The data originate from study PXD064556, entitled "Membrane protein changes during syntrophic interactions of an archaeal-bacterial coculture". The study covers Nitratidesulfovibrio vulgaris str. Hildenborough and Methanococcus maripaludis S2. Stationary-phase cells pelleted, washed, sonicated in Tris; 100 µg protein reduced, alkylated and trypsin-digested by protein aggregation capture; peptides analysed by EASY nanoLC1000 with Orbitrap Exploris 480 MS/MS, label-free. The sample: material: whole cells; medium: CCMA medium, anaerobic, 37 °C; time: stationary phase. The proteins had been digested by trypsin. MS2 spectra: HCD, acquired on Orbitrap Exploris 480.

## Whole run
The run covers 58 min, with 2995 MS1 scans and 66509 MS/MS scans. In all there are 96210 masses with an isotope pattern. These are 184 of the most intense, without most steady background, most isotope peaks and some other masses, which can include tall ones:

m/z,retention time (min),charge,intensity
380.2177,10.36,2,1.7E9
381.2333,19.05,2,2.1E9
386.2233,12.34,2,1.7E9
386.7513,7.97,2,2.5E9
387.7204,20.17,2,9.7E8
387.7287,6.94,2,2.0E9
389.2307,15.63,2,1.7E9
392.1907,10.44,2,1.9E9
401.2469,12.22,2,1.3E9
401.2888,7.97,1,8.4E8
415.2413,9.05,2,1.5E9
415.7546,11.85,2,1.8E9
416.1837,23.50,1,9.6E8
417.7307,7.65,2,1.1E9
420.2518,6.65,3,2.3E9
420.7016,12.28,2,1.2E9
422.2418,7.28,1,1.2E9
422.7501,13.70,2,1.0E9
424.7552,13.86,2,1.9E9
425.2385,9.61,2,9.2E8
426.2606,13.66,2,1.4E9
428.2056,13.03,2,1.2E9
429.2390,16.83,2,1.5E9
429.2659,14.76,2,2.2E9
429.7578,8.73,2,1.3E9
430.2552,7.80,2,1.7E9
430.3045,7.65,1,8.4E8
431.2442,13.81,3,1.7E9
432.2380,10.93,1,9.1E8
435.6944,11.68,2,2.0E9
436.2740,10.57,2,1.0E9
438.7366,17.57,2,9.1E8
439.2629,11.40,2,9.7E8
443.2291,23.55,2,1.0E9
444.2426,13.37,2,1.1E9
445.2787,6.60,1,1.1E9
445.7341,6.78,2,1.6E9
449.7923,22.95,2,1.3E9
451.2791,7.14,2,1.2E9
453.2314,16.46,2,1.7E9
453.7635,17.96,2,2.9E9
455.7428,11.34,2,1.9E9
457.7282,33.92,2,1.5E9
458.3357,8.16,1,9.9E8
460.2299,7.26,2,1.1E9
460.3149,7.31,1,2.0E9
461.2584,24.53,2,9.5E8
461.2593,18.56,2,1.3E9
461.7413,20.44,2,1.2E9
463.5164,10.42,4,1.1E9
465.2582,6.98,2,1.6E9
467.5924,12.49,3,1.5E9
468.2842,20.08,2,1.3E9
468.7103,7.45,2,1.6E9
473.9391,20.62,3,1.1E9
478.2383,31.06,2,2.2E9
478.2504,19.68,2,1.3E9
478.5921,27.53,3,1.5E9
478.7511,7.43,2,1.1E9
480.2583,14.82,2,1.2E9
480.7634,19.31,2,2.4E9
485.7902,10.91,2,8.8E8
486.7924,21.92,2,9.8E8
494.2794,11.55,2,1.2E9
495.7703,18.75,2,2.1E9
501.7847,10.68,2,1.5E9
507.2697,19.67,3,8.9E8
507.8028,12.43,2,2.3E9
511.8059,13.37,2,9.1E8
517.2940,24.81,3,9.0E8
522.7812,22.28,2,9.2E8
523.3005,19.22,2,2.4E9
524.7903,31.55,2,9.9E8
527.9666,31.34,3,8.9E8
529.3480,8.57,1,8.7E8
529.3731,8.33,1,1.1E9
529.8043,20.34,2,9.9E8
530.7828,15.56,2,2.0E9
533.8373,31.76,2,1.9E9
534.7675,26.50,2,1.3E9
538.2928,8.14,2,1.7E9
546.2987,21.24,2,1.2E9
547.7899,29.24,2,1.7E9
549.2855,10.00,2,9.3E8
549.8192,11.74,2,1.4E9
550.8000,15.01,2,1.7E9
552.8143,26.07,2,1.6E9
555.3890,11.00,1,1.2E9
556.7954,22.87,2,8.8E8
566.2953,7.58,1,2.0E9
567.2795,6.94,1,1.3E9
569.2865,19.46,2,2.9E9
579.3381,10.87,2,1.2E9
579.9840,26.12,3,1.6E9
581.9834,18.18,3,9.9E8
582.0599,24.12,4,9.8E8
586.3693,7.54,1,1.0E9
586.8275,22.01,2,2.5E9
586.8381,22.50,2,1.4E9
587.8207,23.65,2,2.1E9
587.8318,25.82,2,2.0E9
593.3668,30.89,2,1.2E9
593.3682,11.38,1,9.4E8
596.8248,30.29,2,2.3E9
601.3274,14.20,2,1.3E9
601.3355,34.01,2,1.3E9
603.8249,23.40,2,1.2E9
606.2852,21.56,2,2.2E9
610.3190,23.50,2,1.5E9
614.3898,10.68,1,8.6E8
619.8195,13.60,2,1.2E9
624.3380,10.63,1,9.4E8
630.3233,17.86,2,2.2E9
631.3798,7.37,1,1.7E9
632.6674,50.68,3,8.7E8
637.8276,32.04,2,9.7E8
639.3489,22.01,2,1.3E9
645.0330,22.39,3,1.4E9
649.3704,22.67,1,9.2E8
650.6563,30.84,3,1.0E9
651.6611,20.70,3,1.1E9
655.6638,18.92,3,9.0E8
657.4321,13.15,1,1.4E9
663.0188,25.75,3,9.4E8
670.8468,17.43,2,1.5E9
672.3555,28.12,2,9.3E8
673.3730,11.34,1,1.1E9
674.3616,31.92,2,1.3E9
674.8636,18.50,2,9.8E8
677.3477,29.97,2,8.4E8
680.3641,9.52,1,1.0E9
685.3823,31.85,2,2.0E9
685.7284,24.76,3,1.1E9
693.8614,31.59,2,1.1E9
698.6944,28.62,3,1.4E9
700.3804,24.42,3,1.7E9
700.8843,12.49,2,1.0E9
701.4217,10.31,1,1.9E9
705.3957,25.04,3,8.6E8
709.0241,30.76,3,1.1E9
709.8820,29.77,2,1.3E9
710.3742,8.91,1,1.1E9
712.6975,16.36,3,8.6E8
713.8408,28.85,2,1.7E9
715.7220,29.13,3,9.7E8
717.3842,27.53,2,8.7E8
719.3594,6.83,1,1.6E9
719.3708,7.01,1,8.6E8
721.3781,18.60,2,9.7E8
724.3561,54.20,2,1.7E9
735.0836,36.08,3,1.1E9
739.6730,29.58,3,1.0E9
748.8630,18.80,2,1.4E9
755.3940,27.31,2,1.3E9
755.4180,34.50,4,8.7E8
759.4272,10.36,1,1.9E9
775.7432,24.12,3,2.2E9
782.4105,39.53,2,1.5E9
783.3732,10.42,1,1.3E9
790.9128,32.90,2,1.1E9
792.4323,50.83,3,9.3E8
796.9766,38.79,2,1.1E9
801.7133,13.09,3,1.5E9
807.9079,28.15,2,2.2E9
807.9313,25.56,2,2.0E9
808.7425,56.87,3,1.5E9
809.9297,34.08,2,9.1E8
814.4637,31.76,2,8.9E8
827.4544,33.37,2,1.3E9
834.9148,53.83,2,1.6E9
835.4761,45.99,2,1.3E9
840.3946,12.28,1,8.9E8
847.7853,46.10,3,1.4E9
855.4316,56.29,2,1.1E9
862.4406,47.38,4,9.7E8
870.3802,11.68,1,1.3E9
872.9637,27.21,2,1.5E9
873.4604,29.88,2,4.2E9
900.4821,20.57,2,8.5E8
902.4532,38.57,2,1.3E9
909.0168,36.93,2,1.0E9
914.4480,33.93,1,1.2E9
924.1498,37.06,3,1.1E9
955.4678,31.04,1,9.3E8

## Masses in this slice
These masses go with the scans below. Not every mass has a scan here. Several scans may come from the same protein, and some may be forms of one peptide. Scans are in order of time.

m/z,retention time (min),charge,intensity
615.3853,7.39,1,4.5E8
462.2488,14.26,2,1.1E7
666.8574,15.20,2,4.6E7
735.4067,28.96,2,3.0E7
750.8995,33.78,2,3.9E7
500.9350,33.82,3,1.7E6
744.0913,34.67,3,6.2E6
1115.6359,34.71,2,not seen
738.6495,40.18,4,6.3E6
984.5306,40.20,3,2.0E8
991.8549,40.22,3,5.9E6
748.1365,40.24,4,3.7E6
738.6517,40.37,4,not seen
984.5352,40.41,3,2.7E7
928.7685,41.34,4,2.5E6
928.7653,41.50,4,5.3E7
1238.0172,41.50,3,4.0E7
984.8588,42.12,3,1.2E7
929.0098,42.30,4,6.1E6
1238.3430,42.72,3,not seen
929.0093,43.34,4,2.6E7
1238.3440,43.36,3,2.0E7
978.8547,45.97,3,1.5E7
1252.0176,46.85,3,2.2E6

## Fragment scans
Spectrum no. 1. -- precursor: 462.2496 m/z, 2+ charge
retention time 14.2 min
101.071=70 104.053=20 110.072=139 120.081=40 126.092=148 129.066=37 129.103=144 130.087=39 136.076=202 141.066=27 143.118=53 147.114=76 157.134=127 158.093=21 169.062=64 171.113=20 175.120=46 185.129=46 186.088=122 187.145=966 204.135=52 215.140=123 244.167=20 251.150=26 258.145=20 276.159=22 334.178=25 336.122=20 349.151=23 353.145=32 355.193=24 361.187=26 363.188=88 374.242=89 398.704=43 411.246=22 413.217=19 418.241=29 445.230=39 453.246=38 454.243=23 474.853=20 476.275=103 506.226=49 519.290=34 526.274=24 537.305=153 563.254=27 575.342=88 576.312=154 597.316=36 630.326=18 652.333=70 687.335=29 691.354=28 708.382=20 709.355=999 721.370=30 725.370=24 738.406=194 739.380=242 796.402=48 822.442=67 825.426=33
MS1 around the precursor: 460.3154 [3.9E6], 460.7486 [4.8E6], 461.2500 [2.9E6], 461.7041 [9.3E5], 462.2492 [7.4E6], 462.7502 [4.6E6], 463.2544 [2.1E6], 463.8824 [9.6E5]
Peptide call: TLGDYK(+42.01)GK, probability 99%
Annotation:
- immonium K(ac)-NH3, 126.092
- y1-H2O+, 129.103
- y1-NH3+, 130.087
- immonium Y, 136.076
- immonium K(ac), 143.118
- y1+, 147.114
- LG internal, 171.113
- a2+, 187.145
- y2+, 204.135
- b2+, 215.140
- a3+, 244.167
- YK(+42.01) internal, 334.178
- GDY internal, 336.122
- y3+, 374.242
- prec-H2O++, 453.246
- GDYK(+42.01) internal, 506.226
- y4+, 537.305
- y5+, 652.333
- y6+, 709.355
- y7+, 822.442

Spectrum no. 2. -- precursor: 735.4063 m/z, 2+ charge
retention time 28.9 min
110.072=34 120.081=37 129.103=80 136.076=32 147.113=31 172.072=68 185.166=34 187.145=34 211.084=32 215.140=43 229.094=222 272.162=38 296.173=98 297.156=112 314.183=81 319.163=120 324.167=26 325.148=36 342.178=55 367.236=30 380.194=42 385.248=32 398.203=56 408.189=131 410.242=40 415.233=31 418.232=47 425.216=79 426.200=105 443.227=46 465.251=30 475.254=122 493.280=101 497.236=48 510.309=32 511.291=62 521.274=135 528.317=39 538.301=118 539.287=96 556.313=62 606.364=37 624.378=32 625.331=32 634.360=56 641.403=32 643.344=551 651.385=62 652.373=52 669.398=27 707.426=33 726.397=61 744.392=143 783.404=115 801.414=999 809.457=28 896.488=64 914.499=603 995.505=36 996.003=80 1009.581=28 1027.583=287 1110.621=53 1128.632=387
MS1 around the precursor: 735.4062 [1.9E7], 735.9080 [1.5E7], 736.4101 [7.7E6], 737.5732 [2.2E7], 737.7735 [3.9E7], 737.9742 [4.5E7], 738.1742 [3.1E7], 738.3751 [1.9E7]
Peptide call: GNGLTLLGTPAGVGDK, probability 99%
Annotation:
- y1-H2O+, 129.103
- y1+, 147.113
- b2+, 172.072
- LT-CO internal, 187.145
- b3-H2O+, 211.084
- LT internal, 215.140
- b3+, 229.094
- GLT internal, 272.162
- a4+, 314.183
- y3+, 319.163
- b4-H2O+, 324.167
- b4+, 342.178
- GLTL internal, 385.248
- a5+, 415.233
- y4+, 418.232
- b5-H2O+, 425.216
- b5-NH3+, 426.200
- b5+, 443.227
- y5+, 475.254
- PAGVGD internal, 497.236
- a6+, 528.317
- b6-H2O+, 538.301
- b6-NH3+, 539.287
- b6+, 556.313
- y7-H2O+, 625.331
- a7+, 641.403
- y7+, 643.344
- b7-H2O+, 651.385
- b7-NH3+, 652.373
- b7+, 669.398
- prec-H2O++, 726.397
- y8+, 744.392
- y9-H2O+, 783.404
- y9+, 801.414
- b9-H2O+, 809.457
- y10-H2O+, 896.488
- y10+, 914.499
- y11-H2O+, 1009.581
- y11+, 1027.583
- y12-H2O+, 1110.621
- y12+, 1128.632

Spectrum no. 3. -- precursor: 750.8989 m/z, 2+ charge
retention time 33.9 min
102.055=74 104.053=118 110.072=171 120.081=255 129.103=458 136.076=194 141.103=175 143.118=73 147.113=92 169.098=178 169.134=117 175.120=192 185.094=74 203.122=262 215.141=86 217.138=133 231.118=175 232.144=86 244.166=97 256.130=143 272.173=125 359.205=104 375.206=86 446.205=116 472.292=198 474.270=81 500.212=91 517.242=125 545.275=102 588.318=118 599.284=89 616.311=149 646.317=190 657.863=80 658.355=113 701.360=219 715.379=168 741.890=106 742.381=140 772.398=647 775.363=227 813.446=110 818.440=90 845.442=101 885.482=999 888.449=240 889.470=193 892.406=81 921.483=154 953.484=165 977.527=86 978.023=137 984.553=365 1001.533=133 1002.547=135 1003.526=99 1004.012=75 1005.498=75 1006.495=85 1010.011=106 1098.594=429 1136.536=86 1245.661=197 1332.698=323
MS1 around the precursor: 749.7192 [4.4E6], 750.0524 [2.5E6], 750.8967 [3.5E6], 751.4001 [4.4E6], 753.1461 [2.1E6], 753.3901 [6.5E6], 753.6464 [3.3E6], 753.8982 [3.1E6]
Peptide call: APSFNVLANDLSPR, probability 99%
Annotation:
- immonium F, 120.081
- a2+, 141.103
- b2+, 169.098
- y1+, 175.120
- PS internal, 185.094
- b3+, 256.130
- y2+, 272.173
- y3+, 359.205
- PSFN internal, 446.205
- y4+, 472.292
- b5-NH3+, 500.212
- b5+, 517.242
- PSFNV internal, 545.275
- a6+, 588.318
- b6-NH3+, 599.284
- b6+, 616.311
- PSFNVL internal, 658.355
- y6+, 701.360
- y13++, 715.379
- prec-H2O++, 741.890
- prec-NH3++, 742.381
- y7+, 772.398
- y8+, 885.482
- y9+, 984.553
- y10+, 1098.594
- y11+, 1245.661
- y12+, 1332.698
Further peaks fit a co-eluting peptide: IM(+15.99)PGIHPNGGM(+15.99)IIIEGDIEGR [z=3] - y4+ 474.270, y6+ 646.317, y7+ 775.363, y8+ 888.449, y9+ 1001.533

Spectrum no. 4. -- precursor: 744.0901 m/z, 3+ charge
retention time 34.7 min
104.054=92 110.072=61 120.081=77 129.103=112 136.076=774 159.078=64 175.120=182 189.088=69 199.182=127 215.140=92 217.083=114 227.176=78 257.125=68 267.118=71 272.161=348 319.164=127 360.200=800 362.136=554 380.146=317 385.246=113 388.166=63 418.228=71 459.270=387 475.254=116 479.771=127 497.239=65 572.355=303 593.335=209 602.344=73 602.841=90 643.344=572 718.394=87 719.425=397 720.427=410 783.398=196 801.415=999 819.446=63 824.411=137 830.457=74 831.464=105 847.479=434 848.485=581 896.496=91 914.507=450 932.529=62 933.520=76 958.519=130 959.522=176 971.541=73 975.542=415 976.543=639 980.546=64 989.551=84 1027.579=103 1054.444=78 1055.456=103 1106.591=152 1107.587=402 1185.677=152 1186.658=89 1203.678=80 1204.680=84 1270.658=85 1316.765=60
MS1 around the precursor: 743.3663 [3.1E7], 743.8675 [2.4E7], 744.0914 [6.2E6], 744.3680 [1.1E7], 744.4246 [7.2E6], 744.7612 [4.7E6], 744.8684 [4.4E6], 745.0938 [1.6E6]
Relative to scan 2, the neutral mass is about 760.45 Da heavier. The peaks in common include scan 2's y3+, y4+, y5+, y7+, y9+, y10+ and y11+. Moved by the same mass: scan 2's b2+ to 932.529 (b9+ here), b3+ to 989.551 (b10+ here), b5+ to 1203.678 (b12+ here), b6+ to 1316.765 (b13+ here).
Peptide call: TGIITFKGNGLTLLGTPAGVGDK, probability 99%
Annotation:
- immonium F, 120.081
- y1-H2O+, 129.103
- b2+, 159.078
- b3+, 272.161
- y3+, 319.164
- b4+, 385.246
- y4+, 418.228
- y5+, 475.254
- PAGVGD internal, 497.239
- b12-H2O++, 593.335
- b12++, 602.344
- b12++ isotope, 602.841
- y7+, 643.344
- y9-H2O+, 783.398
- y9+, 801.415
- y10-H2O+, 896.496
- y10+, 914.507
- b9+, 932.529
- b10-H2O+, 971.541
- b21-NH3++, 976.543
- b10+, 989.551
- y11+, 1027.579
- b12-H2O+, 1185.677
- b12-NH3+, 1186.658
- b12+, 1203.678
- b12+ isotope, 1204.680
- b13+, 1316.765
Further peaks fit a co-eluting peptide: DTYMQQFLVGQR [z=2] - y1+ 175.120, b2+ 217.083, y3+ 360.200, b3+ 380.146, y4+ 459.270, y5+ 572.355, y6+ 719.425, y7+ 847.479, y8+ 975.542, y9+ 1106.591

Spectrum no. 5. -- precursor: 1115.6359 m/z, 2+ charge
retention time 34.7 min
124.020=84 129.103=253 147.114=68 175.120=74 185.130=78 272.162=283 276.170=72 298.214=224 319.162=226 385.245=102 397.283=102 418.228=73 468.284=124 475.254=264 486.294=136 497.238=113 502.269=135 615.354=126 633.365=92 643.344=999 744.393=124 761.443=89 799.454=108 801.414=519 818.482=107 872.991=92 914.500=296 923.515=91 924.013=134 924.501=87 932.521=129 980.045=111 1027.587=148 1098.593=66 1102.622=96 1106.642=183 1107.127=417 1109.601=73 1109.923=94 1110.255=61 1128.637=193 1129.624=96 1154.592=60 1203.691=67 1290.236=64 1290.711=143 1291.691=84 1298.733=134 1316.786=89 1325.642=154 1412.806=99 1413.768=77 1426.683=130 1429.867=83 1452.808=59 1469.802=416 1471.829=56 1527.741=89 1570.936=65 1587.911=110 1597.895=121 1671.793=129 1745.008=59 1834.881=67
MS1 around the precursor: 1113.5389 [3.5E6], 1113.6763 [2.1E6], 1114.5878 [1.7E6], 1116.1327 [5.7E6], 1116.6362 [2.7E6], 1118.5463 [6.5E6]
Same neutral mass as scan 4, in a different charge state and at about the same time. Recurring here: that scan's b12+, y3+, y4+, y5+, y7+, y9+, y10+ and y11+.
Peptide call: TGIITFKGNGLTLLGTPAGVGDK, probability 99%
Annotation:
- y1-H2O+, 129.103
- y1+, 147.114
- b3+, 272.162
- FK internal, 276.170
- y3+, 319.162
- b4+, 385.245
- y4+, 418.228
- b5-H2O+, 468.284
- y5+, 475.254
- b5+, 486.294
- PAGVGD internal, 497.238
- b6-H2O+, 615.354
- b6+, 633.365
- y7+, 643.344
- y8+, 744.393
- b7+, 761.443
- y17++, 799.454
- y9+, 801.414
- b8+, 818.482
- y18++, 872.991
- y10+, 914.500
- y19++, 923.515
- y19++ isotope, 924.013
- b9+, 932.521
- y20++, 980.045
- y11+, 1027.587
- b11+, 1102.622
- prec-H2O++, 1106.642
- prec-NH3++, 1107.127
- y12+, 1128.637
- b12+, 1203.691
- y14+, 1298.733
- b14-NH3+, 1412.806
- b14+, 1429.867
- y16+, 1469.802
- b16+, 1587.911
- y17+, 1597.895
Further peaks fit a co-eluting peptide: ALIVYGSTTGNTEYTAETIAR [z=2] - y1+ 175.120, b2+ 185.130, b3+ 298.214, b4+ 397.283, y12+ 1325.642, y13+ 1426.683, y14+ 1527.741, y16+ 1671.793

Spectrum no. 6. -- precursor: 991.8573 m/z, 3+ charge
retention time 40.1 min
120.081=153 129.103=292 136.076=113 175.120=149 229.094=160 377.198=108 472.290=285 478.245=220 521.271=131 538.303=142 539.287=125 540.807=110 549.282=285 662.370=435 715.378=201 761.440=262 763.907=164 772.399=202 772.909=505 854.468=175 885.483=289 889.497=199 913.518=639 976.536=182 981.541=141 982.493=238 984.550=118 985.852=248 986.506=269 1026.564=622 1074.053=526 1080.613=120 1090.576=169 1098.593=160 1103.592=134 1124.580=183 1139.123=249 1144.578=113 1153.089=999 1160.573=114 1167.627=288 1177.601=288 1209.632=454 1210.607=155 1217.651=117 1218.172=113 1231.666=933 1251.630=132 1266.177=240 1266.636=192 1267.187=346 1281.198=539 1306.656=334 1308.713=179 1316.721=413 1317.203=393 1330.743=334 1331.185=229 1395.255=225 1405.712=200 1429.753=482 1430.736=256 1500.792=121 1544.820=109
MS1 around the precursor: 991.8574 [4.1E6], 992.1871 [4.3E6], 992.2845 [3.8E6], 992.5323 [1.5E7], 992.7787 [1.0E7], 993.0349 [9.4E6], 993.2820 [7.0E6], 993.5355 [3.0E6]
Peptide call: GNGLTLLGTPAGVGDKAPSFNVLANDLSPR with a sodium ion in place of a proton (+21.982 Da) (unlocalised), probability 40%
Annotation:
- immonium F, 120.081
- y1+, 175.120
- b3+, 229.094
- y4+, 472.290
- b6-H2O+, 538.303
- b6-NH3+, 539.287
- y13++, 715.378
- b17-H2O++, 763.907
- y7+, 772.399
- b17++, 772.909
- y8+, 885.483
- y9+, 984.550
- prec-H2O+++, 985.852
- b21-H2O++, 986.506
- y21++, 1074.053
- y10+, 1098.593
- y22++, 1124.580
- y23-NH3++, 1144.578
- y23++, 1153.089
- y24++, 1209.632
- b26++, 1251.630
- y25++, 1266.177
- y13+, 1429.753
- y14+, 1500.792
- b17+, 1544.820

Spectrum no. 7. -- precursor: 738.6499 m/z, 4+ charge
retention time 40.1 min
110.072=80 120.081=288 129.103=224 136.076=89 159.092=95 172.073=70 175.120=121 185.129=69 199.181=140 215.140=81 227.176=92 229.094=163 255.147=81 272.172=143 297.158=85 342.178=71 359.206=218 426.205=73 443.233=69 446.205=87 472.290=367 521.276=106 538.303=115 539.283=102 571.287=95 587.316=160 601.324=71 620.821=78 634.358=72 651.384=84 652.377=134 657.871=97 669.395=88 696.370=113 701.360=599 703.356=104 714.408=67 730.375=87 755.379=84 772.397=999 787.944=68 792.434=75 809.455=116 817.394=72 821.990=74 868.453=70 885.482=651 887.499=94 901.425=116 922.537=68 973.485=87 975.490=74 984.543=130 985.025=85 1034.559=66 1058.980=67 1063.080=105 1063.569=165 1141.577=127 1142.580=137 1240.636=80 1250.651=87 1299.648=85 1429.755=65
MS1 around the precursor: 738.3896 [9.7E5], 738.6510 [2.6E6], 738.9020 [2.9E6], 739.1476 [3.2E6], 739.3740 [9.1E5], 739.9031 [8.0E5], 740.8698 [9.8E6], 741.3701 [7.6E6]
Compared with scan 3, this peptide measures about 1450.79 Da heavier. The peaks in common include that scan's y1+, y2+, y3+, y4+, y6+, y7+, y8+ and y9+.
Peptide call: GNGLTLLGTPAGVGDKAPSFNVLANDLSPR, probability 99%
Annotation:
- immonium F, 120.081
- b2+, 172.073
- y1+, 175.120
- LA internal, 185.129
- LL-CO internal, 199.181
- LT internal, 215.140
- LL internal, 227.176
- b3+, 229.094
- y2-NH3+, 255.147
- y2+, 272.172
- b4+, 342.178
- y3+, 359.206
- b5-NH3+, 426.205
- PSFN internal, 446.205
- y4+, 472.290
- b6-H2O+, 538.303
- b6-NH3+, 539.283
- y5+, 587.316
- b7-H2O+, 651.384
- b7+, 669.395
- y6+, 701.360
- y7-NH3+, 755.379
- y7+, 772.397
- b9-H2O+, 809.455
- y8-NH3+, 868.453
- y8+, 885.482
- y9+, 984.543
- b12-H2O+, 1034.559
- b26++, 1240.636
- y13+, 1429.755

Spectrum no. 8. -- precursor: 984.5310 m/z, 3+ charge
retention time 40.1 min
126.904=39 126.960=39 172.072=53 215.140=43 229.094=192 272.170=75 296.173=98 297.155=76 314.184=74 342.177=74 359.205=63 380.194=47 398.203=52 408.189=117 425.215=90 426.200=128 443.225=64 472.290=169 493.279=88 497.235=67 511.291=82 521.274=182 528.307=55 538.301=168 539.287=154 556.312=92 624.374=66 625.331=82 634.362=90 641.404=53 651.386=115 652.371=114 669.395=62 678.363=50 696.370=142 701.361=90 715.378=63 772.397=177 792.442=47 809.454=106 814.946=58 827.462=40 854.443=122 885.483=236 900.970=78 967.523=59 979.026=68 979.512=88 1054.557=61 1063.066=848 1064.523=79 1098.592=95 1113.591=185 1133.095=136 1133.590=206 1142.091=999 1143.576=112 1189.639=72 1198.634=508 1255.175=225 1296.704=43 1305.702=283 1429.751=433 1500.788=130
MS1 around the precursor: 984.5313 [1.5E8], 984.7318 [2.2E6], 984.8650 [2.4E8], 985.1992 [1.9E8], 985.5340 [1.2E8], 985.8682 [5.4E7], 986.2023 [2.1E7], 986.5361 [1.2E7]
The same neutral mass as scan 7, in a different charge state and at about the same time. The peaks in common include that scan's b7+, y2+, y3+, y4+, y6+, y7+, y8+ and y13+.
Peptide call: GNGLTLLGTPAGVGDKAPSFNVLANDLSPR, probability 99%
Annotation:
- b2+, 172.072
- LT internal, 215.140
- b3+, 229.094
- y2+, 272.170
- a4+, 314.184
- b4+, 342.177
- y3+, 359.205
- b5-H2O+, 425.215
- b5-NH3+, 426.200
- b5+, 443.225
- y4+, 472.290
- PAGVGD internal, 497.235
- b6-H2O+, 538.301
- b6-NH3+, 539.287
- b6+, 556.312
- a7+, 641.404
- b7-H2O+, 651.386
- b7-NH3+, 652.371
- b7+, 669.395
- y6+, 701.361
- y13++, 715.378
- y7+, 772.397
- b9-H2O+, 809.454
- y15++, 814.946
- b9+, 827.462
- y8+, 885.483
- y17++, 900.970
- y9-NH3+, 967.523
- y21++, 1063.066
- y10+, 1098.592
- y22++, 1113.591
- y23-H2O++, 1133.095
- y23-NH3++, 1133.590
- y23++, 1142.091
- y24-H2O++, 1189.639
- y24++, 1198.634
- y25++, 1255.175
- y26-H2O++, 1296.704
- y26++, 1305.702
- y13+, 1429.751
- y14+, 1500.788

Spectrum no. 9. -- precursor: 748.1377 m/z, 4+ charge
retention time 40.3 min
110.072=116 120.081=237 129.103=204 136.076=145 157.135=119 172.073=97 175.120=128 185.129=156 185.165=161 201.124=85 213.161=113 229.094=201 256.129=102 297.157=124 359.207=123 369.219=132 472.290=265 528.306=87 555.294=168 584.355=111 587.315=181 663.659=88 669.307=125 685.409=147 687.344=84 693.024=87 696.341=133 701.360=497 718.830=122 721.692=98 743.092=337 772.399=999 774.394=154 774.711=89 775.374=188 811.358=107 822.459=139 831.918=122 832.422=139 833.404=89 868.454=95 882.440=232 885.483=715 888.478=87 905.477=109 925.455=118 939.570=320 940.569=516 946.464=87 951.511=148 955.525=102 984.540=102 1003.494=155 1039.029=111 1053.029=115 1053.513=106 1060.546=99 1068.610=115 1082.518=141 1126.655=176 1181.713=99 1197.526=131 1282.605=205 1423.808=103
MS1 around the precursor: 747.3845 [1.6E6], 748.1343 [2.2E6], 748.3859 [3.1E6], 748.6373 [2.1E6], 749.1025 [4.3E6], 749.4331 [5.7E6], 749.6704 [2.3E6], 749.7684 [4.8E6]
Peptide call: GNGLTLLGTPAGVGDKAPSFNVLANDLSPR with a potassium ion in place of a proton (+37.956 Da); the site is not settled, probability 40%
Annotation:
- immonium F, 120.081
- LA-CO internal, 157.135
- b2+, 172.073
- y1+, 175.120
- LA internal, 185.129
- VL-CO internal, 185.165
- LS internal, 201.124
- VL internal, 213.161
- b3+, 229.094
- GTP internal, 256.129
- y3+, 359.207
- y4+, 472.290
- y5+, 587.315
- y6+, 701.360
- y21+++, 721.692
- y7+, 772.399
- y8-NH3+, 868.454
- y16-H2O++, 882.440
- y8+, 885.483
- b20++, 946.464
- y9+, 984.540
- b21++, 1003.494
- b22++, 1053.029

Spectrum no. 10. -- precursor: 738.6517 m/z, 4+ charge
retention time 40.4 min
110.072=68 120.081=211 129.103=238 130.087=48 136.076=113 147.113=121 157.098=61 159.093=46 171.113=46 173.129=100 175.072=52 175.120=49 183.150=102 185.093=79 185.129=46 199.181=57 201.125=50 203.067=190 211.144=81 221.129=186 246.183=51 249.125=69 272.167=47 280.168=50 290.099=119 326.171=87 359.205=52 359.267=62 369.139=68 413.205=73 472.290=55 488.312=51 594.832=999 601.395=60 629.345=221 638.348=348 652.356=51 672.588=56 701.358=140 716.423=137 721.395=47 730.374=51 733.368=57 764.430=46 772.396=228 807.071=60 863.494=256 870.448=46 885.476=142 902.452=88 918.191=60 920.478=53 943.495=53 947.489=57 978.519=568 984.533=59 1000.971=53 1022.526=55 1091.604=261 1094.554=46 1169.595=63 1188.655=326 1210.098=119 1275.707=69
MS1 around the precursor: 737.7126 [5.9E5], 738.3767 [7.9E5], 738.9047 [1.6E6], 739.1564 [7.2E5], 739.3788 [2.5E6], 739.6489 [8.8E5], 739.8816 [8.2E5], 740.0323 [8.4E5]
Same neutral mass as scan 8, at another charge and at about the same time. Recurring here: that scan's y2+, y3+, y4+, y6+, y7+ and y8+.
Peptide call: GNGLTLLGTPAGVGDKAPSFNVLANDLSPR, probability 90%
Annotation:
- immonium F, 120.081
- y1+, 175.120
- y2+, 272.167
- y3+, 359.205
- DLSP internal, 413.205
- y4+, 472.290
- b7-NH3+, 652.356
- y6+, 701.358
- y7+, 772.396
- y8+, 885.476
- b11-NH3+, 978.519
- y9+, 984.533

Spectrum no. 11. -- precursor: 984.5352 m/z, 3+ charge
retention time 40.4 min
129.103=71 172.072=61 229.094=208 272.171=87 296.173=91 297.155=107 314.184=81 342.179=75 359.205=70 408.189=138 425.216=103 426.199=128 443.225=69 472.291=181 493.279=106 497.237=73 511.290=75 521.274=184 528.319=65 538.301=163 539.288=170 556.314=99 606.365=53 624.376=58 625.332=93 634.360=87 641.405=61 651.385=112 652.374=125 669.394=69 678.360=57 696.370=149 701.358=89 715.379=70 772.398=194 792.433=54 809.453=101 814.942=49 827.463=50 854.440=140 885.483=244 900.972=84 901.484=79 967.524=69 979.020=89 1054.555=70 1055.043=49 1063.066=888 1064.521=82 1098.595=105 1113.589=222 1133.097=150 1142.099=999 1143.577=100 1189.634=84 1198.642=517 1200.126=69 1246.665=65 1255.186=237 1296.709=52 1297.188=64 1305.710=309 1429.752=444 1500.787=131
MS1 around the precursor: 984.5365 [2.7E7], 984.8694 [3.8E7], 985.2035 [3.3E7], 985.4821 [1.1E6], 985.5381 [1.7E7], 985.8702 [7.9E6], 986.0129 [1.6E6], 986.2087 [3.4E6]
The same neutral mass as scan 10, in a different charge state and at about the same time. Recurring here: scan 10's y2+, y3+, y4+, y6+, y7+ and y8+.
Peptide call: GNGLTLLGTPAGVGDKAPSFNVLANDLSPR, probability 99%
Annotation:
- b2+, 172.072
- b3+, 229.094
- y2+, 272.171
- a4+, 314.184
- b4+, 342.179
- y3+, 359.205
- b5-H2O+, 425.216
- b5-NH3+, 426.199
- b5+, 443.225
- y4+, 472.291
- PAGVGD internal, 497.237
- a6+, 528.319
- b6-H2O+, 538.301
- b6-NH3+, 539.288
- b6+, 556.314
- a7+, 641.405
- b7-H2O+, 651.385
- b7-NH3+, 652.374
- b7+, 669.394
- y6+, 701.358
- y13++, 715.379
- y7+, 772.398
- b9-H2O+, 809.453
- y15++, 814.942
- b9+, 827.463
- y8+, 885.483
- y17++, 900.972
- y9-NH3+, 967.524
- y19++, 979.020
- y21-NH3++, 1054.555
- y21++, 1063.066
- y10+, 1098.595
- y22++, 1113.589
- y23-H2O++, 1133.097
- y23++, 1142.099
- y24-H2O++, 1189.634
- y24++, 1198.642
- y25-NH3++, 1246.665
- y25++, 1255.186
- y26-H2O++, 1296.709
- b27++, 1297.188
- y26++, 1305.710
- y13+, 1429.752
- y14+, 1500.787

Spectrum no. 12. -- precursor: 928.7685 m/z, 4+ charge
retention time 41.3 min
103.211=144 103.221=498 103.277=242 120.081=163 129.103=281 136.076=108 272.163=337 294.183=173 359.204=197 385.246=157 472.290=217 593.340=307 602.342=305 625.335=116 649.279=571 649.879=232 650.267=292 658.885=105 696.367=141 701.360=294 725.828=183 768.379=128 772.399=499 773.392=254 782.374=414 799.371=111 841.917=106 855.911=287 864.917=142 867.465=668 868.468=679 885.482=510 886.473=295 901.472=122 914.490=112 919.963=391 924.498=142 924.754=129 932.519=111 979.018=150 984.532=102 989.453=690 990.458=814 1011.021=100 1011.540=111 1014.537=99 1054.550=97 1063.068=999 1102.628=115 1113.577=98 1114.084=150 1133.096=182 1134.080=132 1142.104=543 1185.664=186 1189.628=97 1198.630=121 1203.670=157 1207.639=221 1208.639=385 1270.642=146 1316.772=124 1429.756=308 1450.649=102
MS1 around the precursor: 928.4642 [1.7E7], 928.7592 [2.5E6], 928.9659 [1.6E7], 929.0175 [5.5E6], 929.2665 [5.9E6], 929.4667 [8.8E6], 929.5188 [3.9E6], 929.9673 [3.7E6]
Relative to scan 11, this peptide measures about 760.46 Da heavier. Recurring here: that scan's y7+, y8+, y13+, y19++, y21++, y22++, y23++ and y24++. Moved by the same mass: scan 11's b2+ to 932.519 (b9+ here), b4+ to 1102.628 (b11+ here), b5+ to 1203.670 (b12+ here), b6+ to 1316.772 (b13+ here).
Peptide call: TGIITFKGNGLTLLGTPAGVGDKAPSFNVLANDLSPR, probability 99%
Annotation:
- immonium F, 120.081
- b3+, 272.163
- y3+, 359.204
- b4+, 385.246
- y4+, 472.290
- b12-H2O++, 593.340
- b12++, 602.342
- b13-H2O++, 649.879
- b13++, 658.885
- y6+, 701.360
- y7+, 772.399
- y8-H2O+, 867.465
- y8-NH3+, 868.468
- y8+, 885.482
- prec-NH3++++, 924.498
- prec-NH3++++ isotope, 924.754
- b9+, 932.519
- y19++, 979.018
- y9+, 984.532
- y20++, 1014.537
- y21-NH3++, 1054.550
- y21++, 1063.068
- b11+, 1102.628
- y22++, 1113.577
- y22++ isotope, 1114.084
- y23-H2O++, 1133.096
- y23++, 1142.104
- b12-H2O+, 1185.664
- y24-H2O++, 1189.628
- y24++, 1198.630
- b12+, 1203.670
- b13+, 1316.772
- y13+, 1429.756

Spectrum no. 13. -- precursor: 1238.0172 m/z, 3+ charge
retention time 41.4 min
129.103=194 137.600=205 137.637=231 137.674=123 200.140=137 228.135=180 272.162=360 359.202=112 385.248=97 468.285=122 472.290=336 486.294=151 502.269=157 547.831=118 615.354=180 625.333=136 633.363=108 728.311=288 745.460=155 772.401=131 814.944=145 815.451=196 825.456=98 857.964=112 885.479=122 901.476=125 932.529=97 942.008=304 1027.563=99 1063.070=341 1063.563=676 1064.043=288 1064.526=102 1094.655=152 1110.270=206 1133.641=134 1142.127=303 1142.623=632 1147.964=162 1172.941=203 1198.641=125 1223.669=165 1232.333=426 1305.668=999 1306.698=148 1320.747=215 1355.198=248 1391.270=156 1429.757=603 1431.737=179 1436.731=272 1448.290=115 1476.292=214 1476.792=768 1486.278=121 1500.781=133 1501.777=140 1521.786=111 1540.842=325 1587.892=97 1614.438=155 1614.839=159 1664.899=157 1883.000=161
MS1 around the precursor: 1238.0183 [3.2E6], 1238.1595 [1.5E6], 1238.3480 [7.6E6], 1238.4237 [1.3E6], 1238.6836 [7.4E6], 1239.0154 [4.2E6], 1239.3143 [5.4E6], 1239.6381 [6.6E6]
The same neutral mass as scan 12, at another charge and at about the same time. Recurring here: that scan's b9+, y3+, y4+, y7+, y8+, y13+, y21++ and y24++.
Peptide call: TGIITFKGNGLTLLGTPAGVGDKAPSFNVLANDLSPR, probability 90%
Annotation:
- y4-NH3++, 228.135
- b3+, 272.162
- y3+, 359.202
- b4+, 385.248
- b5-H2O+, 468.285
- y4+, 472.290
- b5+, 486.294
- b6-H2O+, 615.354
- b6+, 633.363
- y7+, 772.401
- y15++, 814.944
- y15++ isotope, 815.451
- y8+, 885.479
- b9+, 932.529
- y21++, 1063.070
- y21++ isotope, 1063.563
- b24-NH3++, 1133.641
- b24++, 1142.127
- b24++ isotope, 1142.623
- y24++, 1198.641
- prec-NH3+++, 1232.333
- y13+, 1429.757
- y30++, 1476.292
- y14+, 1500.781
- y14+ isotope, 1501.777
- b16+, 1587.892
- y18-NH3+, 1883.000

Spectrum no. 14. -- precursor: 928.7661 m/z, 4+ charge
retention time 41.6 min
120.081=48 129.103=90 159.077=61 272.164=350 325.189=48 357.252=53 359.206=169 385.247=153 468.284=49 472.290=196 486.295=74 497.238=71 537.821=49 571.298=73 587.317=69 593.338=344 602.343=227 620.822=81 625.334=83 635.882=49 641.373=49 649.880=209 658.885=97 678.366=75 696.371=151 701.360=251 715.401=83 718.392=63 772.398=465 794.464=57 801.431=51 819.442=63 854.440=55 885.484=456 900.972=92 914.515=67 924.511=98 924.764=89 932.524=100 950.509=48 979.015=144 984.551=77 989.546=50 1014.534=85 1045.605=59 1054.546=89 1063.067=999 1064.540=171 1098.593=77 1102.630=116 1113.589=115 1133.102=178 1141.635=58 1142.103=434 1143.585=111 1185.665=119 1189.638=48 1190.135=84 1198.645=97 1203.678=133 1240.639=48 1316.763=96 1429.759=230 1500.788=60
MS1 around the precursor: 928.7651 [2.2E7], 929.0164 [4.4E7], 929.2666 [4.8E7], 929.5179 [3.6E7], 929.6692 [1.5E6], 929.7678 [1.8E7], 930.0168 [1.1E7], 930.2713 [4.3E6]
The same neutral mass as scan 13, at another charge and at about the same time. Recurring here: scan 13's y3+, y4+, y7+, y8+, y13+, y14+, y21++ and y24++.
Peptide call: TGIITFKGNGLTLLGTPAGVGDKAPSFNVLANDLSPR, probability 99%
Annotation:
- immonium F, 120.081
- b2+, 159.077
- b3+, 272.164
- PAGV internal, 325.189
- a4+, 357.252
- y3+, 359.206
- b4+, 385.247
- b5-H2O+, 468.284
- y4+, 472.290
- b5+, 486.295
- PAGVGD internal, 497.238
- y5+, 587.317
- b12-H2O++, 593.338
- b12++, 602.343
- b13-H2O++, 649.880
- b13++, 658.885
- y6+, 701.360
- y7+, 772.398
- b16++, 794.464
- y8+, 885.484
- y17++, 900.972
- b9-H2O+, 914.515
- prec-NH3++++, 924.511
- prec-NH3++++ isotope, 924.764
- b9+, 932.524
- y18++, 950.509
- y19++, 979.015
- y9+, 984.551
- b10+, 989.546
- y20++, 1014.534
- y21-NH3++, 1054.546
- y21++, 1063.067
- y10+, 1098.593
- b11+, 1102.630
- y22++, 1113.589
- y23++, 1142.103
- b12-H2O+, 1185.665
- y24-H2O++, 1189.638
- y24-NH3++, 1190.135
- y24++, 1198.645
- b12+, 1203.678
- b13+, 1316.763
- y13+, 1429.759
- y14+, 1500.788

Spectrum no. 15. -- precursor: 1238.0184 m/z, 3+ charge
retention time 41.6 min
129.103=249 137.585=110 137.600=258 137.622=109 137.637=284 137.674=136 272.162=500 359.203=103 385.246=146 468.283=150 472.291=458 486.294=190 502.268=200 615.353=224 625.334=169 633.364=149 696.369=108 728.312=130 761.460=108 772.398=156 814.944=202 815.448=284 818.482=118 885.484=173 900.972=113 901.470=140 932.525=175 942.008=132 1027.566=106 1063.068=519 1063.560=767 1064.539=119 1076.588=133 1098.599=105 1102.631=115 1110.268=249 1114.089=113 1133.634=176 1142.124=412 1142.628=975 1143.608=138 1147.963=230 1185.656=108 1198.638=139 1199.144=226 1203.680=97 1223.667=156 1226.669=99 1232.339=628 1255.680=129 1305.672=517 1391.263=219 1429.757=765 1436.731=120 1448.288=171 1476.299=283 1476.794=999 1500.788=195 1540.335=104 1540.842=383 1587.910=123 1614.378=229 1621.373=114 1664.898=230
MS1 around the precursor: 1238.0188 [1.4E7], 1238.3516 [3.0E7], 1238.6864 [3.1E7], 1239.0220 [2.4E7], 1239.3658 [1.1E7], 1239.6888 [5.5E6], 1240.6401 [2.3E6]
Same neutral mass as scan 14, at another charge and at about the same time. Shared peaks include scan 14's y7+, y8+, y10+, y13+, y14+, y17++, y21++ and y24++.
Peptide call: TGIITFKGNGLTLLGTPAGVGDKAPSFNVLANDLSPR, probability 99%
Annotation:
- b3+, 272.162
- y3+, 359.203
- b4+, 385.246
- b5-H2O+, 468.283
- y4+, 472.291
- b5+, 486.294
- b6-H2O+, 615.353
- b6+, 633.364
- b7+, 761.460
- y7+, 772.398
- y15++, 814.944
- y15++ isotope, 815.448
- b8+, 818.482
- y8+, 885.484
- y17++, 900.972
- y17++ isotope, 901.470
- b9+, 932.525
- y21++, 1063.068
- y10+, 1098.599
- b11+, 1102.631
- b24-NH3++, 1133.634
- y24++, 1198.638
- y24++ isotope, 1199.144
- b12+, 1203.680
- prec-NH3+++, 1232.339
- y13+, 1429.757
- y30++, 1476.299
- y14+, 1500.788
- y31++, 1540.335
- b16+, 1587.910

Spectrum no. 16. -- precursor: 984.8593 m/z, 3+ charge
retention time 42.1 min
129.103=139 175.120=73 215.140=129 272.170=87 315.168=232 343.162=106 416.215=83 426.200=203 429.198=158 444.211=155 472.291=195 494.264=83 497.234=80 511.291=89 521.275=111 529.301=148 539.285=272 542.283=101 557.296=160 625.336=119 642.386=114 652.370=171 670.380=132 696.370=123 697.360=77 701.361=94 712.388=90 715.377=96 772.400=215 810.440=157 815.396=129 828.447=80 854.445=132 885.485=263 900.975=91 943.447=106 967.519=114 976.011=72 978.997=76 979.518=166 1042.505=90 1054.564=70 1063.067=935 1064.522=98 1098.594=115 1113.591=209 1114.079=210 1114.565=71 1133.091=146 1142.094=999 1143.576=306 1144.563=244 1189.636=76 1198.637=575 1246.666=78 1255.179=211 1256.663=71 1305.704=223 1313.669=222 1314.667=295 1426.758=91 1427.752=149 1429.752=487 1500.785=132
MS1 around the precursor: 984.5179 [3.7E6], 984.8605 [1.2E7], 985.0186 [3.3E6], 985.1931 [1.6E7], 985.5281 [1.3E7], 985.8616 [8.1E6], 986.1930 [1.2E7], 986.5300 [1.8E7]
Relative to scan 11, this peptide measures about 0.97 Da heavier. Shared peaks include that scan's y14+, y17++, y21++, y22++, y23++, y24++, y25++ and y26++. Shifted by that mass: that scan's b6+ to 557.296, b7+ to 670.380, b9+ to 828.447.
Peptide call: GN(+0.98)GLTLLGTPAGVGDKAPSFNVLANDLSPR, probability 95%
Annotation:
- y1+, 175.120
- LT internal, 215.140
- y2+, 272.170
- a4+, 315.168
- b4+, 343.162
- a5+, 416.215
- b5-H2O+, 426.200
- b5+, 444.211
- y4+, 472.291
- PAGVGD internal, 497.234
- a6+, 529.301
- b6-H2O+, 539.285
- b6+, 557.296
- a7+, 642.386
- b7-H2O+, 652.370
- b7+, 670.380
- y6+, 701.361
- y13++, 715.377
- y7+, 772.400
- b9-H2O+, 810.440
- b9+, 828.447
- b19++, 854.445
- y8+, 885.485
- y17++, 900.975
- y9-NH3+, 967.519
- b21-H2O++, 976.011
- b11-NH3+, 979.518
- y21++, 1063.067
- y10+, 1098.594
- y22++, 1113.591
- y23-H2O++, 1133.091
- y23++, 1142.094
- y24-H2O++, 1189.636
- y24++, 1198.637
- y25-NH3++, 1246.666
- y25++, 1255.179
- y26++, 1305.704
- y13+, 1429.752
- y14+, 1500.785

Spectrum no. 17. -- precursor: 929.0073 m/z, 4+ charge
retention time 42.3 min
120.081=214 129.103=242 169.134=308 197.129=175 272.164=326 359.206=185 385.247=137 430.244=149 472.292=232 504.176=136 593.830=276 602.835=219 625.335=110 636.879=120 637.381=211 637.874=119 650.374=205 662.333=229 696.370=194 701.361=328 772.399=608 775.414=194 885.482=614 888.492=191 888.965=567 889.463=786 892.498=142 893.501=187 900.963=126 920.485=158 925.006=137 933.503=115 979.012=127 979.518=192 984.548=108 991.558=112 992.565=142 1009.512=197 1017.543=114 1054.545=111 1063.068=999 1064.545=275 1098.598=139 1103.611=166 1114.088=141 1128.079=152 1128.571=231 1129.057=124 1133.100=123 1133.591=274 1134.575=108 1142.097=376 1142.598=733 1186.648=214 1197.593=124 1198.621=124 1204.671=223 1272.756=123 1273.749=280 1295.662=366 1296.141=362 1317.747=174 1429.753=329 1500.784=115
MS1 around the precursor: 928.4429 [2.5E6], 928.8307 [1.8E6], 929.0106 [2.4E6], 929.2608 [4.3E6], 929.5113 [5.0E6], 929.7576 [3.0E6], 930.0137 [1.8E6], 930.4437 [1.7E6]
Relative to scan 12, this peptide measures about 0.96 Da heavier. Shared peaks include that scan's y7+, y8+, y9+, y13+, y19++, y21++, y23++ and y24++. Moved by the same mass: that scan's b13+ to 1317.747.
Peptide call: TGIITFKGN(+0.98)GLTLLGTPAGVGDKAPSFNVLANDLSPR, probability 90%
Annotation:
- immonium F, 120.081
- b3+, 272.164
- y3+, 359.206
- b4+, 385.247
- y4+, 472.292
- b12-H2O++, 593.830
- b12++, 602.835
- b13-H2O++, 650.374
- y6+, 701.361
- y7+, 772.399
- y8+, 885.482
- y17++, 900.963
- b9+, 933.503
- y19++, 979.012
- y19++ isotope, 979.518
- y9+, 984.548
- y21-NH3++, 1054.545
- y21++, 1063.068
- y10+, 1098.598
- b11+, 1103.611
- y23-H2O++, 1133.100
- y23-NH3++, 1133.591
- y23++, 1142.097
- y23++ isotope, 1142.598
- b12-H2O+, 1186.648
- y24++, 1198.621
- b12+, 1204.671
- b13+, 1317.747
- y13+, 1429.753
- y14+, 1500.784

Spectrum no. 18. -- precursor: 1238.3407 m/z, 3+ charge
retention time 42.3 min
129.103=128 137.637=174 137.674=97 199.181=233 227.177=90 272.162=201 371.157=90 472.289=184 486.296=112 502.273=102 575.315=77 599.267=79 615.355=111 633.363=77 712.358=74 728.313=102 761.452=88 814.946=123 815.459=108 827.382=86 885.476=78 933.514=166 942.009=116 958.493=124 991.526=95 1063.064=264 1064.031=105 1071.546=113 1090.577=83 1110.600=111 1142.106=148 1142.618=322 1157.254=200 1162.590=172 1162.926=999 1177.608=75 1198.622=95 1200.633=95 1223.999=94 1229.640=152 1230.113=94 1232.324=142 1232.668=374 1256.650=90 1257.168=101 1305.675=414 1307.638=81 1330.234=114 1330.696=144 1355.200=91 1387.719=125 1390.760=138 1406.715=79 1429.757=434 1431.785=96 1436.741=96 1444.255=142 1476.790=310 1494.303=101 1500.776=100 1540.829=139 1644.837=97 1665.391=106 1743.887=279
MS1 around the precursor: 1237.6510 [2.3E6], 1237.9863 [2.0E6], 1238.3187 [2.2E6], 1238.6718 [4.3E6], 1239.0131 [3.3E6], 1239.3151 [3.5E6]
Same neutral mass as scan 17, in a different charge state and at about the same time. The peaks in common include scan 17's b9+, y4+, y8+, y13+, y14+, y21++, y23++ and y24++.
Peptide call: TGIITFKGN(+0.98)GLTLLGTPAGVGDKAPSFNVLANDLSPR, probability 90%
Annotation:
- II-CO internal, 199.181
- II internal, 227.177
- b3+, 272.162
- y4+, 472.289
- b5+, 486.296
- b6-H2O+, 615.355
- b6+, 633.363
- b7+, 761.452
- y15++, 814.946
- y8+, 885.476
- b9+, 933.514
- y21++, 1063.064
- y23++, 1142.106
- b24++, 1142.618
- y24++, 1198.622
- prec-H2O+++, 1232.324
- prec-NH3+++, 1232.668
- y26++, 1305.675
- y28++, 1390.760
- y13+, 1429.757
- y30++, 1476.790
- y14+, 1500.776
- y31++, 1540.829
- y16+, 1743.887

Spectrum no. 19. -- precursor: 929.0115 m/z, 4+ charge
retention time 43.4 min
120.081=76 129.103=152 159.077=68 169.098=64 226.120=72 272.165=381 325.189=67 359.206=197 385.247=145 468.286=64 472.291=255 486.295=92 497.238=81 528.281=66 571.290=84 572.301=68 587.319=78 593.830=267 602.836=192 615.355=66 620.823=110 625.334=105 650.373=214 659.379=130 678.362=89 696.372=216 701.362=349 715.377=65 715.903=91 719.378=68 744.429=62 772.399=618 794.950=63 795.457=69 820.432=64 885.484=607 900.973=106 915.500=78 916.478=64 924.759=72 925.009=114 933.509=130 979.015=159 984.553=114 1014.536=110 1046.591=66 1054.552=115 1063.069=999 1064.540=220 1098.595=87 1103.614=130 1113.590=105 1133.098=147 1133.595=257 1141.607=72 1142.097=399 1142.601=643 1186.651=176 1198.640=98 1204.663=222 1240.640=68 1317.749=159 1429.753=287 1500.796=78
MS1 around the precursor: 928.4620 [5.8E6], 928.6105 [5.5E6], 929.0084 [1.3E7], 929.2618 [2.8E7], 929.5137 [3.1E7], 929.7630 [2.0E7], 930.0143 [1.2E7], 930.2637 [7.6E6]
Same neutral mass as scan 18, in a different charge state. Shared peaks include that scan's b9+, y4+, y8+, y13+, y14+, y21++, y23++ and y24++.
Peptide call: TGIITFKGN(+0.98)GLTLLGTPAGVGDKAPSFNVLANDLSPR, probability 95%
Annotation:
- immonium F, 120.081
- b2+, 159.077
- PA internal, 169.098
- PAG internal, 226.120
- b3+, 272.165
- PAGV internal, 325.189
- y3+, 359.206
- b4+, 385.247
- b5-H2O+, 468.286
- y4+, 472.291
- b5+, 486.295
- PAGVGD internal, 497.238
- y5+, 587.319
- b12-H2O++, 593.830
- b12++, 602.836
- b6-H2O+, 615.355
- b13-H2O++, 650.373
- b13++, 659.379
- y6+, 701.362
- y13++, 715.377
- b15++, 744.429
- y7+, 772.399
- b16++, 794.950
- b16++ isotope, 795.457
- y8+, 885.484
- y17++, 900.973
- b9-H2O+, 915.500
- b9-NH3+, 916.478
- prec-NH3++++, 924.759
- prec-NH3++++ isotope, 925.009
- b9+, 933.509
- y19++, 979.015
- y9+, 984.553
- y20++, 1014.536
- y21-NH3++, 1054.552
- y21++, 1063.069
- y10+, 1098.595
- b11+, 1103.614
- y22++, 1113.590
- y23-H2O++, 1133.098
- y23-H2O++ isotope, 1133.595
- y23++, 1142.097
- y23++ isotope, 1142.601
- b12-H2O+, 1186.651
- y24++, 1198.640
- b12+, 1204.663
- b13+, 1317.749
- y13+, 1429.753
- y14+, 1500.796

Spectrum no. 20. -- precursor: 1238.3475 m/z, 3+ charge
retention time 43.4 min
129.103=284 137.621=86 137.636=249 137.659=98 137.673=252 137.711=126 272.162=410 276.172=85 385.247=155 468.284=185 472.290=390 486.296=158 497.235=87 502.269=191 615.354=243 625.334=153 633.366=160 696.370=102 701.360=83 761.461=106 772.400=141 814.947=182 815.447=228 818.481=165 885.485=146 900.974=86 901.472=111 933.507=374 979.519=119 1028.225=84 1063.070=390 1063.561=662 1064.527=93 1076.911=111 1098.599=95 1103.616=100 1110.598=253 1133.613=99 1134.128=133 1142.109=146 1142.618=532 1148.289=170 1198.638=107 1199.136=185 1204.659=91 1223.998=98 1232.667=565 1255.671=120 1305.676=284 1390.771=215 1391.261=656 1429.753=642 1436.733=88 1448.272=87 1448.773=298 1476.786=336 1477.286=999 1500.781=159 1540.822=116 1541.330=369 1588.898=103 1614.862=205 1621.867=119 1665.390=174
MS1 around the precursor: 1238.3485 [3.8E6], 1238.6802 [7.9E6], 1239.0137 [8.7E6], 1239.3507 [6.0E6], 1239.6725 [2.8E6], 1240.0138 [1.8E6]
Same neutral mass as scan 19, at another charge and at about the same time. Shared peaks include that scan's y8+, y10+, y13+, y14+, y17++, y21++, y23++ and y24++.
Peptide call: TGIITFKGN(+0.98)GLTLLGTPAGVGDKAPSFNVLANDLSPR, probability 99%
Annotation:
- b3+, 272.162
- FK internal, 276.172
- b4+, 385.247
- b5-H2O+, 468.284
- y4+, 472.290
- b5+, 486.296
- PAGVGD internal, 497.235
- b6-H2O+, 615.354
- b6+, 633.366
- y6+, 701.360
- b7+, 761.461
- y7+, 772.400
- y15++, 814.947
- y15++ isotope, 815.447
- b8+, 818.481
- y8+, 885.485
- y17++, 900.974
- y17++ isotope, 901.472
- b9+, 933.507
- y21++, 1063.070
- y10+, 1098.599
- b11+, 1103.616
- b24-NH3++, 1134.128
- y23++, 1142.109
- y24++, 1198.638
- y24++ isotope, 1199.136
- b12+, 1204.659
- prec-NH3+++, 1232.667
- y28++, 1390.771
- y28++ isotope, 1391.261
- y13+, 1429.753
- y29++, 1448.272
- y30++, 1476.786
- y30++ isotope, 1477.286
- y14+, 1500.781
- y31++, 1540.822
- y31++ isotope, 1541.330
- b16+, 1588.898

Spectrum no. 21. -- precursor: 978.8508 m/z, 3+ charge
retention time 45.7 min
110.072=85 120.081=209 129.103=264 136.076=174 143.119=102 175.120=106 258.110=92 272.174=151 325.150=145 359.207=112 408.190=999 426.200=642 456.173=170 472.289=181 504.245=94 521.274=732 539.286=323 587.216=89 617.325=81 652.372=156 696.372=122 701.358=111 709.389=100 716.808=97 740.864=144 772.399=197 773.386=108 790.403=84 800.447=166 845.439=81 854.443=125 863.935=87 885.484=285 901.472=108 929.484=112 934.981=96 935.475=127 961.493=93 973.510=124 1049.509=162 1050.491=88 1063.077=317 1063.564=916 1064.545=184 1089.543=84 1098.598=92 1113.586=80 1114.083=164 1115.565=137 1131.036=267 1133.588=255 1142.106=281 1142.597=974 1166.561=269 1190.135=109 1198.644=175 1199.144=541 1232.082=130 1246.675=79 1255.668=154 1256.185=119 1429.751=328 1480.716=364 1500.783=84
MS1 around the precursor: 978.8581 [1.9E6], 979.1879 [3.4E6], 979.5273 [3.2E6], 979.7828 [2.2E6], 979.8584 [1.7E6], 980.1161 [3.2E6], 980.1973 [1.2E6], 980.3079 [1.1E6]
Against scan 7, this peptide measures about 17.04 Da lighter. The peaks in common include that scan's y1+, y2+, y3+, y4+, y6+, y7+, y8+ and y13+.
Peptide call: GN(-17.03)GLTLLGTPAGVGDKAPSFNVLANDLSPR, probability 70%
Annotation:
- immonium F, 120.081
- y1+, 175.120
- y2+, 272.174
- b4+, 325.150
- y3+, 359.207
- b5-H2O+, 408.190
- b5+, 426.200
- y4+, 472.289
- b6-H2O+, 521.274
- b6+, 539.286
- b7+, 652.372
- y6+, 701.358
- b8+, 709.389
- y7+, 772.399
- b19++, 845.439
- y16-NH3++, 863.935
- y8+, 885.484
- b11-NH3+, 961.493
- y10+, 1098.598
- y22++, 1113.586
- y22++ isotope, 1114.083
- y23-NH3++, 1133.588
- y23++, 1142.106
- y24-NH3++, 1190.135
- y24++, 1198.644
- y25-NH3++, 1246.675
- y13+, 1429.751
- y14+, 1500.783

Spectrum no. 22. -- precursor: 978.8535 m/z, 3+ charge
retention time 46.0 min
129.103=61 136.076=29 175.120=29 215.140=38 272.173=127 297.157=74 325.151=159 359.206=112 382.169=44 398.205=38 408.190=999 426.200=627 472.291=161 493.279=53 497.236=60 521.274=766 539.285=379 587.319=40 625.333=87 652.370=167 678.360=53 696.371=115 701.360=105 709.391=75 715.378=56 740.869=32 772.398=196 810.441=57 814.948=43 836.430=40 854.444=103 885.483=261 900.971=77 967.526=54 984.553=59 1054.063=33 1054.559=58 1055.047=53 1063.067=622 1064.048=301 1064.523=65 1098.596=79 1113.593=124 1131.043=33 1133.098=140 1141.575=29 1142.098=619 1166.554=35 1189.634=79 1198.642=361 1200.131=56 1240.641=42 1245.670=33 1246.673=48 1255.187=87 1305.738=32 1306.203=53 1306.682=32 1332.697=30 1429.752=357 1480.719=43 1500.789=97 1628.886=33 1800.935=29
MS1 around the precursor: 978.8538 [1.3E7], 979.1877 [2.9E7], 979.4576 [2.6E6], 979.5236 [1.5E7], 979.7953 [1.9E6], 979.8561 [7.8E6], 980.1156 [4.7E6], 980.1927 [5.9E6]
Against scan 7, the neutral mass is about 17.03 Da lighter. Shared peaks include scan 7's y3+, y4+, y5+, y6+, y7+, y8+, y9+ and y13+. Moved by the same mass: scan 7's b4+ to 325.151, b7+ to 652.370.
Peptide call: GN(-17.03)GLTLLGTPAGVGDKAPSFNVLANDLSPR, probability 70%
Annotation:
- y1+, 175.120
- LT internal, 215.140
- y2+, 272.173
- a4+, 297.157
- b4+, 325.151
- y3+, 359.206
- a5+, 398.205
- b5-H2O+, 408.190
- b5+, 426.200
- y4+, 472.291
- PAGVGD internal, 497.236
- b6-H2O+, 521.274
- b6+, 539.285
- y5+, 587.319
- b7+, 652.370
- y6+, 701.360
- b8+, 709.391
- y13++, 715.378
- y7+, 772.398
- b9+, 810.441
- y15++, 814.948
- y8+, 885.483
- y17++, 900.971
- y9-NH3+, 967.526
- y9+, 984.553
- y21-H2O++, 1054.063
- y21-H2O++ isotope, 1054.559
- y21++, 1063.067
- y10+, 1098.596
- y22++, 1113.593
- y23-H2O++, 1133.098
- y23++, 1142.098
- y24-H2O++, 1189.634
- y24++, 1198.642
- y11+, 1245.670
- y25-NH3++, 1246.673
- y25++, 1255.187
- b15+, 1306.682
- y12+, 1332.697
- y13+, 1429.752
- y14+, 1500.789
- y15+, 1628.886
- y17+, 1800.935

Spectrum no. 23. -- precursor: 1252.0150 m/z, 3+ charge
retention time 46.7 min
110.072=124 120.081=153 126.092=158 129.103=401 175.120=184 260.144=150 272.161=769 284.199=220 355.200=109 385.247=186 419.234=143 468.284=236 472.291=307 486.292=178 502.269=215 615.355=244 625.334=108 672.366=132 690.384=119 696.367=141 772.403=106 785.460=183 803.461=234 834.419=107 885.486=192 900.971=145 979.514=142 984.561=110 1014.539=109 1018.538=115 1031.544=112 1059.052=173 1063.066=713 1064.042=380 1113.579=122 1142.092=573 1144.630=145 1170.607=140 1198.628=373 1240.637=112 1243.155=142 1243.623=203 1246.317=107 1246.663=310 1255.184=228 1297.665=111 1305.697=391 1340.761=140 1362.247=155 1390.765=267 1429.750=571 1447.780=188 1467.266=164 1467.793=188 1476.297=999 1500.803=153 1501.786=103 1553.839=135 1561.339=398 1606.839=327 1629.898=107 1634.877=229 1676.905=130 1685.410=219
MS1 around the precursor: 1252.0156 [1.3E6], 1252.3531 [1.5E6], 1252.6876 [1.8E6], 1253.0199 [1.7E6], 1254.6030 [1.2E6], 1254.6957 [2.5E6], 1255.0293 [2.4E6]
Relative to scan 12, this peptide measures about 41.98 Da heavier. The peaks in common include that scan's y7+, y8+, y13+, y20++, y21++, y22++, y23++ and y24++. Moved by the same mass: that scan's b11+ to 1144.630.
Peptide call: TGIITFK(+42.01)GNGLTLLGTPAGVGDKAPSFNVLANDLSPR, probability 99%
Annotation:
- immonium F, 120.081
- immonium K(ac)-NH3, 126.092
- y1+, 175.120
- b3+, 272.161
- GII internal, 284.199
- b4+, 385.247
- TFK(+42.01) internal, 419.234
- b5-H2O+, 468.284
- y4+, 472.291
- b5+, 486.292
- b6-H2O+, 615.355
- y7+, 772.403
- b7-H2O+, 785.460
- b7+, 803.461
- y8+, 885.486
- y17++, 900.971
- y9+, 984.561
- y20++, 1014.539
- b10+, 1031.544
- y21++, 1063.066
- y22++, 1113.579
- y23++, 1142.092
- b11+, 1144.630
- y24++, 1198.628
- prec-NH3+++, 1246.317
- b26-NH3++, 1246.663
- b26++, 1255.184
- y26++, 1305.697
- b13-H2O+, 1340.761
- y27++, 1362.247
- y28++, 1390.765
- y13+, 1429.750
- y29++, 1447.780
- y30-H2O++, 1467.266
- y30-NH3++, 1467.793
- y30++, 1476.297
- y14+, 1500.803
- y31++, 1561.339
- b16+, 1629.898
- y32++, 1634.877
- y33-NH3++, 1676.905
- y33++, 1685.410

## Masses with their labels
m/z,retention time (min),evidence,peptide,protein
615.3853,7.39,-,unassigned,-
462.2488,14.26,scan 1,TLGDYK(+42.01)GK,tpX
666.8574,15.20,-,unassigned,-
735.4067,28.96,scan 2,GNGLTLLGTPAGVGDK,tpX
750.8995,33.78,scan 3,APSFNVLANDLSPR,tpX
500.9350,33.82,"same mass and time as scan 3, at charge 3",APSFNVLANDLSPR,tpX
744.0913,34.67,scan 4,TGIITFKGNGLTLLGTPAGVGDK,tpX
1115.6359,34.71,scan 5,TGIITFKGNGLTLLGTPAGVGDK,tpX
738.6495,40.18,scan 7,GNGLTLLGTPAGVGDKAPSFNVLANDLSPR,tpX
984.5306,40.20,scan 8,GNGLTLLGTPAGVGDKAPSFNVLANDLSPR,tpX
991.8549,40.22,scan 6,"GNGLTLLGTPAGVGDKAPSFNVLANDLSPR, carrying a sodium ion in place of a proton (+21.982 Da) at an undetermined site (only a guess)","tpX, if the peptide is right"
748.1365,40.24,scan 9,GNGLTLLGTPAGVGDKAPSFNVLANDLSPR with a potassium ion in place of a proton (+37.956 Da); the site is not settled (only a guess),"tpX, if the peptide is right"
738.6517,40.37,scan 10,GNGLTLLGTPAGVGDKAPSFNVLANDLSPR,tpX
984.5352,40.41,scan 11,GNGLTLLGTPAGVGDKAPSFNVLANDLSPR,tpX
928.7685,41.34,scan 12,TGIITFKGNGLTLLGTPAGVGDKAPSFNVLANDLSPR,tpX
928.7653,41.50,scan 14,TGIITFKGNGLTLLGTPAGVGDKAPSFNVLANDLSPR,tpX
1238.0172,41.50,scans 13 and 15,TGIITFKGNGLTLLGTPAGVGDKAPSFNVLANDLSPR,tpX
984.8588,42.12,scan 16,GN(+0.98)GLTLLGTPAGVGDKAPSFNVLANDLSPR,tpX
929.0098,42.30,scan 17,TGIITFKGN(+0.98)GLTLLGTPAGVGDKAPSFNVLANDLSPR,tpX
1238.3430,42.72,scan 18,TGIITFKGN(+0.98)GLTLLGTPAGVGDKAPSFNVLANDLSPR,tpX
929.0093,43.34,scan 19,TGIITFKGN(+0.98)GLTLLGTPAGVGDKAPSFNVLANDLSPR,tpX
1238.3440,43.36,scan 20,TGIITFKGN(+0.98)GLTLLGTPAGVGDKAPSFNVLANDLSPR,tpX
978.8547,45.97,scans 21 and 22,GN(-17.03)GLTLLGTPAGVGDKAPSFNVLANDLSPR (uncertain),"tpX, if the peptide is right"
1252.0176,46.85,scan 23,TGIITFK(+42.01)GNGLTLLGTPAGVGDKAPSFNVLANDLSPR,tpX

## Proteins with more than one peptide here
- Scans 1, 2, 3, 4, 5, 7, 8, 10, 11, 12, 13, 14, 15, 16, 17, 18, 19, 20 and 23: 6 peptides of Thiol peroxidase (tpX, Q72CQ5, Nitratidesulfovibrio vulgaris). These scans cover residues 6-50 of its 172 residues. Scans 6, 9, 21 and 22 may belong here too.